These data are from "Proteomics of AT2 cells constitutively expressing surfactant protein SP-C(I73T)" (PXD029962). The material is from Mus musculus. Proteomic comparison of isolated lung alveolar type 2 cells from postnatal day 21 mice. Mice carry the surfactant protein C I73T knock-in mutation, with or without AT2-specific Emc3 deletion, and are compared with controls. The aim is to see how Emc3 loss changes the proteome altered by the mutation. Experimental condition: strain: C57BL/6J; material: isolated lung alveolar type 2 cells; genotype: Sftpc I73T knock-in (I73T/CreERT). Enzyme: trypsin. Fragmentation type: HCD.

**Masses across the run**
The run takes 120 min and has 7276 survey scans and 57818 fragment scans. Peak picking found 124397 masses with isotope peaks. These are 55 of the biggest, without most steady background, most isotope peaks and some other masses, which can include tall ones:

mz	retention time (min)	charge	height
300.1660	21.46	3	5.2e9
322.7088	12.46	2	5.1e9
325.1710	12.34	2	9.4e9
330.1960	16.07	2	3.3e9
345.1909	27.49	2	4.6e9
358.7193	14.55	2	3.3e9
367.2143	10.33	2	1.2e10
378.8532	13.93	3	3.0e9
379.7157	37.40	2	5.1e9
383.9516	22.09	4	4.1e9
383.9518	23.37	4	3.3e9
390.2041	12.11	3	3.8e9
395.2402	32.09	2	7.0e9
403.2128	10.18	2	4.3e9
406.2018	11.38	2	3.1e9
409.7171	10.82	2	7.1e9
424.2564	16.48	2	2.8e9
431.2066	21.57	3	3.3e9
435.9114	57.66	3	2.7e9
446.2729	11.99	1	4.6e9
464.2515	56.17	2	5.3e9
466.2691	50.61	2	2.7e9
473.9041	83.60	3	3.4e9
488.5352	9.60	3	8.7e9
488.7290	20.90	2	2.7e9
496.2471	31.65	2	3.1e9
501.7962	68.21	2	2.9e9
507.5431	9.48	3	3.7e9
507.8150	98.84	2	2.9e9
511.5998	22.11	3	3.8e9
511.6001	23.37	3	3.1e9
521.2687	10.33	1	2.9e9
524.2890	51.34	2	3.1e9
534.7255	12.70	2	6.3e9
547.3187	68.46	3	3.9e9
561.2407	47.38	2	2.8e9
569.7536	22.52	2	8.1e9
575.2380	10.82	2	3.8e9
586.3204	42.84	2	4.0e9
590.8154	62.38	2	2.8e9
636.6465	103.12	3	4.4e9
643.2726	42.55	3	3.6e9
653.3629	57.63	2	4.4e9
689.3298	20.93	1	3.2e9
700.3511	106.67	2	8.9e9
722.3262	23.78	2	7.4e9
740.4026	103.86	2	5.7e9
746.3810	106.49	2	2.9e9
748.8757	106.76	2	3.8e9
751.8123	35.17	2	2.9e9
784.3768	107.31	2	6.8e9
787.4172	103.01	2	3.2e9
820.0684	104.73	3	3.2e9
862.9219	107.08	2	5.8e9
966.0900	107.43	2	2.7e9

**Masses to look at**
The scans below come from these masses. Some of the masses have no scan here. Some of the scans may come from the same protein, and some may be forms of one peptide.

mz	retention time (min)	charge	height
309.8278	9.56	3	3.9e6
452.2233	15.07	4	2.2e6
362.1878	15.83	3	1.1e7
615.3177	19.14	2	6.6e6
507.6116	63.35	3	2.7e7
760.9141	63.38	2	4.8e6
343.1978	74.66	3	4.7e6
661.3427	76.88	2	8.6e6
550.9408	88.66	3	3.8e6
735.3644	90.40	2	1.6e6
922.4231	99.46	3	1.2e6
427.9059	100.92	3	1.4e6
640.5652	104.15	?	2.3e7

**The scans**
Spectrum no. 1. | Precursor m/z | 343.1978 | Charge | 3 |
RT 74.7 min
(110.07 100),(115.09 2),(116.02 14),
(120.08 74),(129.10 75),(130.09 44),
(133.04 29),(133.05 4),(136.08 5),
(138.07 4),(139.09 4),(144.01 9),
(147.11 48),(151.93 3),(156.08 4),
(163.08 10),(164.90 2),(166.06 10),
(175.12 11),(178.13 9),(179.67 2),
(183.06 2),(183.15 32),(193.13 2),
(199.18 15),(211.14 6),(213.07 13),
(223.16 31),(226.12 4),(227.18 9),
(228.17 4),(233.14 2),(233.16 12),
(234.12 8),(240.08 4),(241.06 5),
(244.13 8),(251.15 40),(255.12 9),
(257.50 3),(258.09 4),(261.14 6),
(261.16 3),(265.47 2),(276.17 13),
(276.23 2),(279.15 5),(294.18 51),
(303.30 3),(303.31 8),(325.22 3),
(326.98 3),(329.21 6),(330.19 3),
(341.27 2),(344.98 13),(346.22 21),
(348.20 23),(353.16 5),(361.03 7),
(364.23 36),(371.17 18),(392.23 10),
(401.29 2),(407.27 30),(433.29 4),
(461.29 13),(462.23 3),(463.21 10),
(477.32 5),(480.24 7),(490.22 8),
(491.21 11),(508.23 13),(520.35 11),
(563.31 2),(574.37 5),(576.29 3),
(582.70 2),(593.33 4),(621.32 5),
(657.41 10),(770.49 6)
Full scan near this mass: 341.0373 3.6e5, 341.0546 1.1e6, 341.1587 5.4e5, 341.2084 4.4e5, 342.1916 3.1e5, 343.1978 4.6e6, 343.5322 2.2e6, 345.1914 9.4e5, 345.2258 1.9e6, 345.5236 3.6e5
Suggested sequence: C[Carbamidomethyl]PLHIIFK
Chance of being right: 0.99
Protein: 6-phosphofructo-2-kinase/fructose-2,6-bisphosphatase 2 (Pfkfb2, P70265)
Fragment assignments: 147.11 -> y1; 294.18 -> y2; 407.27 -> y3; 520.35 -> y4; 657.41 -> y5; 329.21 -> y5++; 770.49 -> y6; 258.09 -> b2; 371.17 -> b3; 508.23 -> b4; 621.32 -> b5; 129.10 -> y1-H2O; 130.09 -> y1-NH3; 276.17 -> y2-H2O; 240.08 -> b2-H2O; 353.16 -> b3-H2O; 490.22 -> b4-H2O; 133.04 -> a1; 480.24 -> a4; 593.33 -> a5; 183.15 -> int PL-CO; 199.18 -> int II-CO; 211.14 -> int PL; 223.16 -> int LH-CO; 227.18 -> int II; 233.16 -> int IF-CO; 251.15 -> int LH; 261.16 -> int IF; 348.20 -> int PLH; 364.23 -> int LHI; 461.29 -> int PLHI; 477.32 -> int LHII; 574.37 -> int PLHII; 110.07 -> immonium H; 120.08 -> immonium F

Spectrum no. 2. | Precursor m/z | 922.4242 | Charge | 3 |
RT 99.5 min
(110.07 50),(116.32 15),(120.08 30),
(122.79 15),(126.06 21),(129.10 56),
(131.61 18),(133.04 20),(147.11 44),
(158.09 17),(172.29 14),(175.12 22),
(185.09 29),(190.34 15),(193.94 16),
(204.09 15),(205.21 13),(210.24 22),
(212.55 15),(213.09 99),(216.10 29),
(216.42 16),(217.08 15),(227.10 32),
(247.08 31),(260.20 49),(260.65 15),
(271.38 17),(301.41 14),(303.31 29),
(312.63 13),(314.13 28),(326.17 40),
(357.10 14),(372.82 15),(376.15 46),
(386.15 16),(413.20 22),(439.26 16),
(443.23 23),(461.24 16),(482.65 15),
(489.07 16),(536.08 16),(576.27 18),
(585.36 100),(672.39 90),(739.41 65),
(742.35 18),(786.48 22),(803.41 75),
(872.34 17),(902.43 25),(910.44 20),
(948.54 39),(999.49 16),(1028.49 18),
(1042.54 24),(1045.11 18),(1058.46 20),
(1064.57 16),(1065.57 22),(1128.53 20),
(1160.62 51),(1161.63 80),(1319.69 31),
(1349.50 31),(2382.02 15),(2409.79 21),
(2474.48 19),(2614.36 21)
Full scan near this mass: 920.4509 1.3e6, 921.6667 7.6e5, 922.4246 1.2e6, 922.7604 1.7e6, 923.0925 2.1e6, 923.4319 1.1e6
Suggested sequence: MDETGMVHC[Carbamidomethyl]DTAVGTPDYISPEVLK
Chance of being right: 0.90
Protein: Rho-associated protein kinase 2 (Rock2, P70336)
Fragment assignments: 147.11 -> y1; 260.20 -> y2; 585.36 -> y5; 672.39 -> y6; 948.54 -> y8; 1160.62 -> y10; 247.08 -> b2; 129.10 -> y1-H2O; 314.13 -> int TPD; 326.17 -> int PEV; 376.15 -> int PDY; 413.20 -> int SPEV; 439.26 -> int PEVL; 461.24 -> int YISP; 576.27 -> int PDYIS; 110.07 -> immonium H; 133.04 -> immonium C(cam)

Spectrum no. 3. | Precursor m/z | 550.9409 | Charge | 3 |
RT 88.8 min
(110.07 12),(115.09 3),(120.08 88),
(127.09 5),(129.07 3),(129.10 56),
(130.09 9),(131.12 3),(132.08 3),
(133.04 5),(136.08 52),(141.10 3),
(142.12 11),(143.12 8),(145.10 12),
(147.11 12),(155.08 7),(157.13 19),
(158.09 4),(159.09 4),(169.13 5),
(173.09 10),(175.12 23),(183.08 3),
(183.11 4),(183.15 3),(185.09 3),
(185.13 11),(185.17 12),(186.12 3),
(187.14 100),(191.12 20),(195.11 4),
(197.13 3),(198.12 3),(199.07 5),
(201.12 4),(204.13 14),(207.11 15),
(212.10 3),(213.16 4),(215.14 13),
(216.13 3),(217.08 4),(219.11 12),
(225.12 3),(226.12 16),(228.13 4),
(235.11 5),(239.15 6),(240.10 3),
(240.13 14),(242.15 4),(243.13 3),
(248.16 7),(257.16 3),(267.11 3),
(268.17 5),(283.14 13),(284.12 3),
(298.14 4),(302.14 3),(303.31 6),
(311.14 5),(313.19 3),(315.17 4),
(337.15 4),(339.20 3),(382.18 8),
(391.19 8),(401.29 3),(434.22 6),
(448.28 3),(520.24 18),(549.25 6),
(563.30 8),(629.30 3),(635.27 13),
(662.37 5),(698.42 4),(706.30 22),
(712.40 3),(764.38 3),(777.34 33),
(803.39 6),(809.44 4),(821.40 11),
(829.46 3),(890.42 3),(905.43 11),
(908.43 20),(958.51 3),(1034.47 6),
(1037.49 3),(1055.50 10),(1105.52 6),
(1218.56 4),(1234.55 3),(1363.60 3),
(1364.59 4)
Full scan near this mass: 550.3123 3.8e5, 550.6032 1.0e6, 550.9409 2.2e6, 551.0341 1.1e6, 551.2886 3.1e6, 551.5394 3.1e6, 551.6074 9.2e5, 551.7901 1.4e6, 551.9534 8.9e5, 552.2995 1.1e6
Suggested sequence: TIFAYFSGSKDTEGK
Chance of being right: 0.99
Protein: Thioredoxin domain-containing protein 17 (Txndc17, Q9CQM5)
Fragment assignments: 147.11 -> y1; 204.13 -> y2; 434.22 -> y4; 549.25 -> y5; 764.38 -> y7; 821.40 -> y8; 908.43 -> y9; 1055.50 -> y10; 1218.56 -> y11; 215.14 -> b2; 129.10 -> y1-H2O; 130.09 -> y1-NH3; 186.12 -> y2-H2O; 315.17 -> y3-H2O; 803.39 -> y8-H2O; 890.42 -> y9-H2O; 1037.49 -> y10-H2O; 197.13 -> b2-H2O; 187.14 -> a2; 382.18 -> int FAY; 120.08 -> immonium F; 136.08 -> immonium Y
Probable co-eluting peptide: LATALQKLEEAEKAADESER (4+, m/z 551.29): 175.12 -> y1; 185.13 -> b2; 391.19 -> y3; 520.24 -> y4; 635.27 -> y5; 706.30 -> y6; 777.34 -> y7; 905.43 -> y8; 1034.47 -> y9; 1105.52 -> y10; 1234.55 -> y11; 1363.60 -> y12

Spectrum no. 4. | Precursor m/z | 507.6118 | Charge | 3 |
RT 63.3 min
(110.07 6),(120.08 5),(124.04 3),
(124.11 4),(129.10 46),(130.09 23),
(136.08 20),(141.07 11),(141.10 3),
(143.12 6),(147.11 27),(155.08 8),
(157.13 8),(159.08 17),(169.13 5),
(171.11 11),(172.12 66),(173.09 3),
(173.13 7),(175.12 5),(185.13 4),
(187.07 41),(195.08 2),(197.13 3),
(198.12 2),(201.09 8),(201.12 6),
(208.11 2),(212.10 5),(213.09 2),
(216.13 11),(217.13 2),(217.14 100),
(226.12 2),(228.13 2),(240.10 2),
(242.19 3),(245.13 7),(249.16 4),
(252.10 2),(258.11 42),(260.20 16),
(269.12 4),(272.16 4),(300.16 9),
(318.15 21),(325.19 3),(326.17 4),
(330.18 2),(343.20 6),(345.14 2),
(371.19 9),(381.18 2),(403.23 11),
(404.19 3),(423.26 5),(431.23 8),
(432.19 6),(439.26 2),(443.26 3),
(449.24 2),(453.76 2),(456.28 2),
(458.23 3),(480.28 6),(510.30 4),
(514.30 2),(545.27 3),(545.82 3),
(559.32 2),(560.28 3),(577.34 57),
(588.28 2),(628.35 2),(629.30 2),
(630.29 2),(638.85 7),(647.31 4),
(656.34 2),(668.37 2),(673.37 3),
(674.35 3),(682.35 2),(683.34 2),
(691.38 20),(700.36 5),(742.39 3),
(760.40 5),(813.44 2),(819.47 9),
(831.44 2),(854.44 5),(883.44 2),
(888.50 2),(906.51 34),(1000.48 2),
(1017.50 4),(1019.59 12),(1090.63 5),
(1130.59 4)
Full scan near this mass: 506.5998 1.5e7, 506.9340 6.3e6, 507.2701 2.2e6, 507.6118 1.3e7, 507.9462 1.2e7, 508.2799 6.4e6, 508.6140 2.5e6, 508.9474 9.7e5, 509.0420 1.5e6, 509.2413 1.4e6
Suggested sequence: MLGEALSKNPGYIK
Chance of being right: 0.99
Protein: Prohibitin-2 (Phb2, O35129)
Fragment assignments: 147.11 -> y1; 260.20 -> y2; 423.26 -> y3; 480.28 -> y4; 577.34 -> y5; 691.38 -> y6; 819.47 -> y7; 906.51 -> y8; 453.76 -> y8++; 1019.59 -> y9; 510.30 -> y9++; 1090.63 -> y10; 545.82 -> y10++; 638.85 -> y12++; 245.13 -> b2; 129.10 -> y1-H2O; 130.09 -> y1-NH3; 242.19 -> y2-H2O; 674.35 -> y6-NH3; 888.50 -> y8-H2O; 217.14 -> a2; 143.12 -> int LG-CO; 155.08 -> int PG; 157.13 -> int AL-CO; 159.08 -> int GE-CO; 171.11 -> int LG; 173.09 -> int EA-CO; 173.13 -> int LS-CO; 185.13 -> int AL; 187.07 -> int GE; 198.12 -> int SK-H2O; 201.09 -> int EA; 201.12 -> int LS; 212.10 -> int NP; 216.13 -> int SK; 240.10 -> int GEA-H2O; 258.11 -> int GEA; 269.12 -> int NPG; 272.16 -> int ALS; 300.16 -> int LGE; 318.15 -> int PGY; 330.18 -> int SKN; 371.19 -> int LGEA; 431.23 -> int PGYI; 432.19 -> int NPGY; 443.26 -> int LSKN; 136.08 -> immonium Y

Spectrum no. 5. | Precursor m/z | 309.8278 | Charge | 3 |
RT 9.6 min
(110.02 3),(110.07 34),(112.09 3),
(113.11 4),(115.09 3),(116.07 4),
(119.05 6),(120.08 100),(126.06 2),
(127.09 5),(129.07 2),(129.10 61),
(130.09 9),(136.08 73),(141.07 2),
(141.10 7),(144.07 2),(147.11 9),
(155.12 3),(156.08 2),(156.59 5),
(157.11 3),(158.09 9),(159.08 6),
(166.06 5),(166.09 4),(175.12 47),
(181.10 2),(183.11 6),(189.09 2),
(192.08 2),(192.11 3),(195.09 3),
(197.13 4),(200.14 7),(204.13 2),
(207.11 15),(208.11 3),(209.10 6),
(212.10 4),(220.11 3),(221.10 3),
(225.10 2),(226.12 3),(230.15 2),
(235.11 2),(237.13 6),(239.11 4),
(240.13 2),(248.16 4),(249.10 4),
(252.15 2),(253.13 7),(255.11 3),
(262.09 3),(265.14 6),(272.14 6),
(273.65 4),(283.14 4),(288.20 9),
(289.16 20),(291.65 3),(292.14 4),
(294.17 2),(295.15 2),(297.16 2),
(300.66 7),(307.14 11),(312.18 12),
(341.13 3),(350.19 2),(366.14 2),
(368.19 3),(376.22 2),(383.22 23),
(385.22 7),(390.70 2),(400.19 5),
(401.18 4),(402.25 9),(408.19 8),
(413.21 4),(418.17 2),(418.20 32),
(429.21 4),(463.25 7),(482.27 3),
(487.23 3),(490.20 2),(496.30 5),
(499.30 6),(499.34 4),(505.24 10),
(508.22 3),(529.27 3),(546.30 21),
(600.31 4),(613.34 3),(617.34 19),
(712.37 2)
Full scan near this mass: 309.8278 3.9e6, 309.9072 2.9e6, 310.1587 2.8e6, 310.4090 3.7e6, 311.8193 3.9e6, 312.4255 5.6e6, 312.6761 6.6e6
Suggested sequence: FYAKENR
Chance of being right: 0.99
Protein: CDGSH iron-sulfur domain-containing protein 1 (Cisd1, Q91WS0)
Fragment assignments: 175.12 -> y1; 289.16 -> y2; 418.20 -> y3; 546.30 -> y4; 273.65 -> y4++; 617.34 -> y5; 390.70 -> y6++; 157.11 -> y1-H2O; 158.09 -> y1-NH3; 272.14 -> y2-NH3; 400.19 -> y3-H2O; 401.18 -> y3-NH3; 529.27 -> y4-NH3; 265.14 -> y4-NH3++; 600.31 -> y5-NH3; 300.66 -> y5-NH3++; 283.14 -> a2; 200.14 -> int AK; 207.11 -> int YA-CO; 235.11 -> int YA; 112.09 -> immonium R-NH3; 120.08 -> immonium F; 136.08 -> immonium Y

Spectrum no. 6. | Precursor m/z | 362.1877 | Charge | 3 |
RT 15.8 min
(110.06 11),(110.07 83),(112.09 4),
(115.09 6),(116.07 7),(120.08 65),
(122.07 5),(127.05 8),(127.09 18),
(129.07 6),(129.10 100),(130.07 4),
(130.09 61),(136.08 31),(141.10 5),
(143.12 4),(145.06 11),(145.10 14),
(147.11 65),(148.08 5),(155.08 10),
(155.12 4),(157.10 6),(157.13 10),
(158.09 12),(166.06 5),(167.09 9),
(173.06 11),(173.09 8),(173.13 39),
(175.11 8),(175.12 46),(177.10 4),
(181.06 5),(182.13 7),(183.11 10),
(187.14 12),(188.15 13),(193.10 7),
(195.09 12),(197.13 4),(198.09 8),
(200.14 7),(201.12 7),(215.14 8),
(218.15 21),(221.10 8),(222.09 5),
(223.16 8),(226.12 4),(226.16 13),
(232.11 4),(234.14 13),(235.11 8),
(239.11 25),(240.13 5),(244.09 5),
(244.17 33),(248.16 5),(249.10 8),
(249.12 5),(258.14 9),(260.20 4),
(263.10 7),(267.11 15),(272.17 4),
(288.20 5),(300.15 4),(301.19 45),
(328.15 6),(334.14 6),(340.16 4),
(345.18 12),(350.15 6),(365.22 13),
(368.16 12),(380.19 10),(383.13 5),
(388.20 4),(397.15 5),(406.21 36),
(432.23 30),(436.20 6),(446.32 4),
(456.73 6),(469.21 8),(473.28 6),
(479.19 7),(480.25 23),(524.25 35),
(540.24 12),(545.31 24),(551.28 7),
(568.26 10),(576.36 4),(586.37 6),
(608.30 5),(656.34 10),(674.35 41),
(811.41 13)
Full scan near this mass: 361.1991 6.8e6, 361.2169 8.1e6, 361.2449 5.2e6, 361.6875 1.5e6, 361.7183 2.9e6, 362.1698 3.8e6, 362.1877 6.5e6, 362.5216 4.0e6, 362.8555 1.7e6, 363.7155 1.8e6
Suggested sequence: ATTHEIMGPK
Chance of being right: 0.99
Protein: Phosphatidylinositol-binding clathrin assembly protein (Picalm, Q7M6Y3)
Fragment assignments: 147.11 -> y1; 244.17 -> y2; 301.19 -> y3; 432.23 -> y4; 545.31 -> y5; 674.35 -> y6; 811.41 -> y7; 406.21 -> y7++; 456.73 -> y8++; 173.09 -> b2; 540.24 -> b5; 129.10 -> y1-H2O; 130.09 -> y1-NH3; 226.16 -> y2-H2O; 656.34 -> y6-H2O; 155.08 -> b2-H2O; 145.10 -> a2; 340.16 -> int TTH; 350.15 -> int THE-H2O; 368.16 -> int THE; 380.19 -> int HEI; 469.21 -> int TTHE; 110.07 -> immonium H

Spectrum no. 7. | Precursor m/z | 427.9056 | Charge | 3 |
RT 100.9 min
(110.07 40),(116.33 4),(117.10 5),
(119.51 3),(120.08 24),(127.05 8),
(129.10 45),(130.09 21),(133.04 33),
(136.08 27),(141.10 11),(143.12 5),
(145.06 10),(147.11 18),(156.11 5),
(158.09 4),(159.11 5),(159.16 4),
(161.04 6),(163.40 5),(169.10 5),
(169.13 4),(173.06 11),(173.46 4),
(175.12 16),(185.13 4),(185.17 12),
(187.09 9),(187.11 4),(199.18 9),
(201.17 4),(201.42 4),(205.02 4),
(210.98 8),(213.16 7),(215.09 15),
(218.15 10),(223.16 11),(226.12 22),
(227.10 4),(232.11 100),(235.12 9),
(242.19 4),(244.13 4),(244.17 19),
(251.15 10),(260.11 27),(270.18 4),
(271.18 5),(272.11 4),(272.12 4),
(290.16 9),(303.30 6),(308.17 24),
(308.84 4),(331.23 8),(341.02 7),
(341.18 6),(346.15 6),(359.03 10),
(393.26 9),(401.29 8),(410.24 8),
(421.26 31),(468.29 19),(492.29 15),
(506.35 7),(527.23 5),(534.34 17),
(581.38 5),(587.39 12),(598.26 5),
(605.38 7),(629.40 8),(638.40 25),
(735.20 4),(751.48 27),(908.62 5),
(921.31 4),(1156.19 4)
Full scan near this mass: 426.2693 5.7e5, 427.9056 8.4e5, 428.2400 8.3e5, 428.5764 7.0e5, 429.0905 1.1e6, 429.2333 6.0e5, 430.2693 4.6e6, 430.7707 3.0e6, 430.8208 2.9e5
Suggested sequence: DGVC[Carbamidomethyl]VLGLHLAK
Chance of being right: 0.99
Protein: Nucleoporin NUP188 (Nup188, Q6ZQH8)
Fragment assignments: 147.11 -> y1; 218.15 -> y2; 331.23 -> y3; 468.29 -> y4; 581.38 -> y5; 638.40 -> y6; 751.48 -> y7; 173.06 -> b2; 272.12 -> b3; 129.10 -> y1-H2O; 130.09 -> y1-NH3; 145.06 -> a2; 244.13 -> a3; 270.18 -> int VLG; 308.17 -> int GLH; 421.26 -> int LGLH; 110.07 -> immonium H; 133.04 -> immonium C(cam)

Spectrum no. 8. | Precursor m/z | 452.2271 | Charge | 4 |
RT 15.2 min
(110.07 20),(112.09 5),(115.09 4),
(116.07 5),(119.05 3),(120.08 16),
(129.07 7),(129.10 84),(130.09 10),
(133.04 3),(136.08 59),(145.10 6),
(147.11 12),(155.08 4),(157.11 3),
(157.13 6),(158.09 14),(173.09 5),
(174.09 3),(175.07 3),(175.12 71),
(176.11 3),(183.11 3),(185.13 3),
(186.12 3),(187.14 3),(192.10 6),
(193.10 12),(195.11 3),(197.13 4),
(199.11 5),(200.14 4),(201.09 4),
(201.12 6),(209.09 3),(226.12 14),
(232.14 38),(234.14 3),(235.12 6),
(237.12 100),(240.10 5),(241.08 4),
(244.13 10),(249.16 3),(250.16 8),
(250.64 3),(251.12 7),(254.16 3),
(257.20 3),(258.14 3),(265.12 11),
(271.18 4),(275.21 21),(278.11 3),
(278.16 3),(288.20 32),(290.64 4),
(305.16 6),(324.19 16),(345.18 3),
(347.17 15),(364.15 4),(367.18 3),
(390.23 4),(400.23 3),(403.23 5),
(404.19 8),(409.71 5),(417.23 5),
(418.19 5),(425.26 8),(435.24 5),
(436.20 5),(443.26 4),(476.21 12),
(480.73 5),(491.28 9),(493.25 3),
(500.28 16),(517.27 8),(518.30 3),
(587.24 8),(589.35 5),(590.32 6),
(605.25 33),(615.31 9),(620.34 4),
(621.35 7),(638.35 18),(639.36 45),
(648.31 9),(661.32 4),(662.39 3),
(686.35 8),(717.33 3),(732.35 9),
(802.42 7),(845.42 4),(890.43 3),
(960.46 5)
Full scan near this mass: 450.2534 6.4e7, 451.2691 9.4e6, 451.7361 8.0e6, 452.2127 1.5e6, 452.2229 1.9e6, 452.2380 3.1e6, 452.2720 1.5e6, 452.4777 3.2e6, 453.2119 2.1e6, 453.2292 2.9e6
Suggested sequence: DKRPEGYNLKEEDGR
Chance of being right: 0.98
Protein: Serine/threonine-protein phosphatase 2A 55 kDa regulatory subunit B alpha isoform (Ppp2r2a, Q6P1F6)
Fragment assignments: 175.12 -> y1; 232.14 -> y2; 347.17 -> y3; 476.21 -> y4; 605.25 -> y5; 367.18 -> y6++; 244.13 -> b2; 400.23 -> b3; 960.46 -> b8; 480.73 -> b8++; 157.11 -> y1-H2O; 158.09 -> y1-NH3; 587.24 -> y5-H2O; 226.12 -> b2-H2O; 112.09 -> immonium R-NH3; 136.08 -> immonium Y

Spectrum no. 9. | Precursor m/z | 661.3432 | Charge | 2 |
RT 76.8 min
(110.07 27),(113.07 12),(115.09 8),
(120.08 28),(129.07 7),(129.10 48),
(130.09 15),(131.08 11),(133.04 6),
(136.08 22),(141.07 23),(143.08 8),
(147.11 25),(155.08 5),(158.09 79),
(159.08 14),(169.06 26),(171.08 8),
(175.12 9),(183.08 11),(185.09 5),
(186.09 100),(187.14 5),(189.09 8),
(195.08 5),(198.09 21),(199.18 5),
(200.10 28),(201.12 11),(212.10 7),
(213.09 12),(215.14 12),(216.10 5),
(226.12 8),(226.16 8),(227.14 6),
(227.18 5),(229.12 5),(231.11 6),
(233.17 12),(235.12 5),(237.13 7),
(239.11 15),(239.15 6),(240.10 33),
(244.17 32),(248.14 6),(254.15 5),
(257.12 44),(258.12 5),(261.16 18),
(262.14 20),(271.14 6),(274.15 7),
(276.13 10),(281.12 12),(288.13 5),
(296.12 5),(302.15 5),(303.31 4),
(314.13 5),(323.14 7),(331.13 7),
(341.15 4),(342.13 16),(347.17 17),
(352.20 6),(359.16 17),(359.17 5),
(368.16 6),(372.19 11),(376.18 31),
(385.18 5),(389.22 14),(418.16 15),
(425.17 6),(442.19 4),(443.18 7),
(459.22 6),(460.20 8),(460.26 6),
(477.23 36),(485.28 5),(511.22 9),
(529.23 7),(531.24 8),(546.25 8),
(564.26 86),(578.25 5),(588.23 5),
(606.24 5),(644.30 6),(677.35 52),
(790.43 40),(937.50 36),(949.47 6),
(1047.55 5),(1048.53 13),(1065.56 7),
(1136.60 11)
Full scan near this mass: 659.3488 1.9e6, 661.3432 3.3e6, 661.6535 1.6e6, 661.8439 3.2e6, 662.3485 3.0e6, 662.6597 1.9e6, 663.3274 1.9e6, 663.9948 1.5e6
Suggested sequence: NAAQFLLSTNDK
Chance of being right: 0.99
Protein: Serine/threonine-protein phosphatase 2A 55 kDa regulatory subunit B alpha isoform (Ppp2r2a, Q6P1F6)
Fragment assignments: 147.11 -> y1; 262.14 -> y2; 376.18 -> y3; 477.23 -> y4; 564.26 -> y5; 677.35 -> y6; 790.43 -> y7; 937.50 -> y8; 1065.56 -> y9; 1136.60 -> y10; 186.09 -> b2; 257.12 -> b3; 385.18 -> b4; 129.10 -> y1-H2O; 130.09 -> y1-NH3; 359.16 -> y3-NH3; 459.22 -> y4-H2O; 460.20 -> y4-NH3; 546.25 -> y5-H2O; 1047.55 -> y9-H2O; 1048.53 -> y9-NH3; 169.06 -> b2-NH3; 239.11 -> b3-H2O; 240.10 -> b3-NH3; 368.16 -> b4-NH3; 158.09 -> a2; 115.09 -> int AA-CO; 143.08 -> int AA; 171.08 -> int ST-H2O; 189.09 -> int ST; 198.09 -> int TN-H2O; 199.18 -> int LL-CO; 200.10 -> int AQ; 201.12 -> int LS; 216.10 -> int TN; 227.18 -> int LL; 233.17 -> int FL-CO; 248.14 -> int QF-CO; 261.16 -> int FL; 271.14 -> int AAQ; 276.13 -> int QF; 331.13 -> int TND; 347.17 -> int AQF; 389.22 -> int QFL; 418.16 -> int STND; 460.26 -> int AQFL; 120.08 -> immonium F

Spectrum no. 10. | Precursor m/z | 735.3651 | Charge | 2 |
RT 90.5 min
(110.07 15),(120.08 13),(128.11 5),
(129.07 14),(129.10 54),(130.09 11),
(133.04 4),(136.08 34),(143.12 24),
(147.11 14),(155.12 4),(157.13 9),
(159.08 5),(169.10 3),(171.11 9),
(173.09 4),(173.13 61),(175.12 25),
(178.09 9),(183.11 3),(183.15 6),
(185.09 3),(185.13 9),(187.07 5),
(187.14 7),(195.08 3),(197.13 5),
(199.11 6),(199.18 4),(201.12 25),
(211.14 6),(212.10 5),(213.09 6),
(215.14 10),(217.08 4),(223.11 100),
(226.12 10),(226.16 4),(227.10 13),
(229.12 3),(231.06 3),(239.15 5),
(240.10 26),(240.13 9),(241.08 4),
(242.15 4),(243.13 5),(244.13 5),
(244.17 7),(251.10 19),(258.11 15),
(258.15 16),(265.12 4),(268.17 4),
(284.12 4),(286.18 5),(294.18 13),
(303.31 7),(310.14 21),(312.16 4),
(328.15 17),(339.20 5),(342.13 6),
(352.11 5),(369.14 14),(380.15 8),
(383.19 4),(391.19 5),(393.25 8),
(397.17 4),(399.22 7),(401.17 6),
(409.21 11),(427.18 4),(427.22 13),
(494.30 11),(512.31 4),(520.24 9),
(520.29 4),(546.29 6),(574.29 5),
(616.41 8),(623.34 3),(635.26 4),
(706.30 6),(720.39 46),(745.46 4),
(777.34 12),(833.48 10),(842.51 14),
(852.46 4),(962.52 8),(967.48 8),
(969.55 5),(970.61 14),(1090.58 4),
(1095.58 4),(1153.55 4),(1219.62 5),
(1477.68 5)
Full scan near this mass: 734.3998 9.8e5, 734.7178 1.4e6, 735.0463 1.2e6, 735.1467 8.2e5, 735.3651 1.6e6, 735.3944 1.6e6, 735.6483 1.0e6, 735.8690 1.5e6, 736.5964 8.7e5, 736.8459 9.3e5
Suggested sequence: SYEQELPETVFK
Chance of being right: 0.99
Protein: Dynein, axonemal, heavy chain 9 (Dnah9, B1AR51)
Fragment assignments: 147.11 -> y1; 294.18 -> y2; 393.25 -> y3; 494.30 -> y4; 623.34 -> y5; 720.39 -> y6; 833.48 -> y7; 962.52 -> y8; 1090.58 -> y9; 1219.62 -> y10; 251.10 -> b2; 380.15 -> b3; 129.10 -> y1-H2O; 130.09 -> y1-NH3; 223.11 -> a2; 310.14 -> int PET-H2O; 328.15 -> int PET; 427.22 -> int PETV; 574.29 -> int PETVF; 120.08 -> immonium F; 136.08 -> immonium Y

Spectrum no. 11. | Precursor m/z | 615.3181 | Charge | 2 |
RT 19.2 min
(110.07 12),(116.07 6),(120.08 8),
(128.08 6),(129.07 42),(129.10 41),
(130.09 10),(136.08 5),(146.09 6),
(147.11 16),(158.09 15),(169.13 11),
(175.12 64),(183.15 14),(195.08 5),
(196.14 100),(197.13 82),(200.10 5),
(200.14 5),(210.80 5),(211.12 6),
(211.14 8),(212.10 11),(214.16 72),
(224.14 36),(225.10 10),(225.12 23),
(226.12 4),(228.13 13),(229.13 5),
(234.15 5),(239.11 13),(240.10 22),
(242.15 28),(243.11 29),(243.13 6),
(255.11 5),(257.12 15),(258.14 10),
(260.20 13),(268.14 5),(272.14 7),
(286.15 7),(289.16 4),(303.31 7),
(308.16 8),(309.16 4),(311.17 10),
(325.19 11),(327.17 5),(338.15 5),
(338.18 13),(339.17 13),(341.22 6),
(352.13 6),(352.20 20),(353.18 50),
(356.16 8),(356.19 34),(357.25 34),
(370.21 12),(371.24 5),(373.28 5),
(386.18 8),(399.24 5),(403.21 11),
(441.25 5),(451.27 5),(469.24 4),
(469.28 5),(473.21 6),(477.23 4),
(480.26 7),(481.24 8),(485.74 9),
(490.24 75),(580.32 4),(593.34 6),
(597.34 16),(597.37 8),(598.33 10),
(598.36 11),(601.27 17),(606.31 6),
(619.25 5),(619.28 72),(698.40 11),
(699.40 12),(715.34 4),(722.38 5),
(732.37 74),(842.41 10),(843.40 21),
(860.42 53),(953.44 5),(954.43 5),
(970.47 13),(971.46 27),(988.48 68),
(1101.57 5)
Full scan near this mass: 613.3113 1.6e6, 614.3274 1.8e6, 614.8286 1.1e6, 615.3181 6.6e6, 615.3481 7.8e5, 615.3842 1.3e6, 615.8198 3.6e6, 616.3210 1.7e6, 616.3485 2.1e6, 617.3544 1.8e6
Suggested sequence: QIQQLESNNR
Chance of being right: 0.99
Protein: Rho-associated protein kinase 2 (Rock2, P70336)
Fragment assignments: 175.12 -> y1; 289.16 -> y2; 403.21 -> y3; 490.24 -> y4; 619.28 -> y5; 732.37 -> y6; 860.42 -> y7; 988.48 -> y8; 1101.57 -> y9; 242.15 -> b2; 370.21 -> b3; 158.09 -> y1-NH3; 272.14 -> y2-NH3; 386.18 -> y3-NH3; 473.21 -> y4-NH3; 601.27 -> y5-H2O; 715.34 -> y6-NH3; 842.41 -> y7-H2O; 843.40 -> y7-NH3; 970.47 -> y8-H2O; 971.46 -> y8-NH3; 485.74 -> y8-H2O++; 224.14 -> b2-H2O; 225.12 -> b2-NH3; 352.20 -> b3-H2O; 353.18 -> b3-NH3; 480.26 -> b4-H2O; 481.24 -> b4-NH3; 593.34 -> b5-H2O; 722.38 -> b6-H2O; 214.16 -> a2; 606.31 -> precursor-H2O++; 229.13 -> int QQ-CO; 243.13 -> int LE; 257.12 -> int QQ

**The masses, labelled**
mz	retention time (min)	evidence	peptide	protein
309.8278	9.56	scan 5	FYAKENR	Cisd1
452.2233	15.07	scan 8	DKRPEGYNLKEEDGR	Ppp2r2a
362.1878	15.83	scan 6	ATTHEIMGPK	Picalm
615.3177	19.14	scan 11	QIQQLESNNR	Rock2
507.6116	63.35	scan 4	MLGEALSKNPGYIK	Phb2
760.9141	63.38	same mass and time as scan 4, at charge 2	MLGEALSKNPGYIK	Phb2
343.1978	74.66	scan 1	C[Carbamidomethyl]PLHIIFK	Pfkfb2
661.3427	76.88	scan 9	NAAQFLLSTNDK	Ppp2r2a
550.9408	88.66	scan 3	TIFAYFSGSKDTEGK	Txndc17
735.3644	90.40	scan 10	SYEQELPETVFK	Dnah9
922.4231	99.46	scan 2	MDETGMVHC[Carbamidomethyl]DTAVGTPDYISPEVLK	Rock2
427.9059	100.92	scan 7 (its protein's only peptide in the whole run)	DGVC[Carbamidomethyl]VLGLHLAK	Nup188 (rests on one peptide)
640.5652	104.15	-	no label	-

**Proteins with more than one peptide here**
- Scans 2 and 11: 2 peptides of Rho-associated protein kinase 2 (Rock2, P70336). These scans cover residues 239-263 and 591-600 of its 1388 residues.
- Scans 8 and 9: 2 peptides of Serine/threonine-protein phosphatase 2A 55 kDa regulatory subunit B alpha isoform (Ppp2r2a, Q6P1F6). These scans cover residues 106-117 and 128-142 of its 447 residues.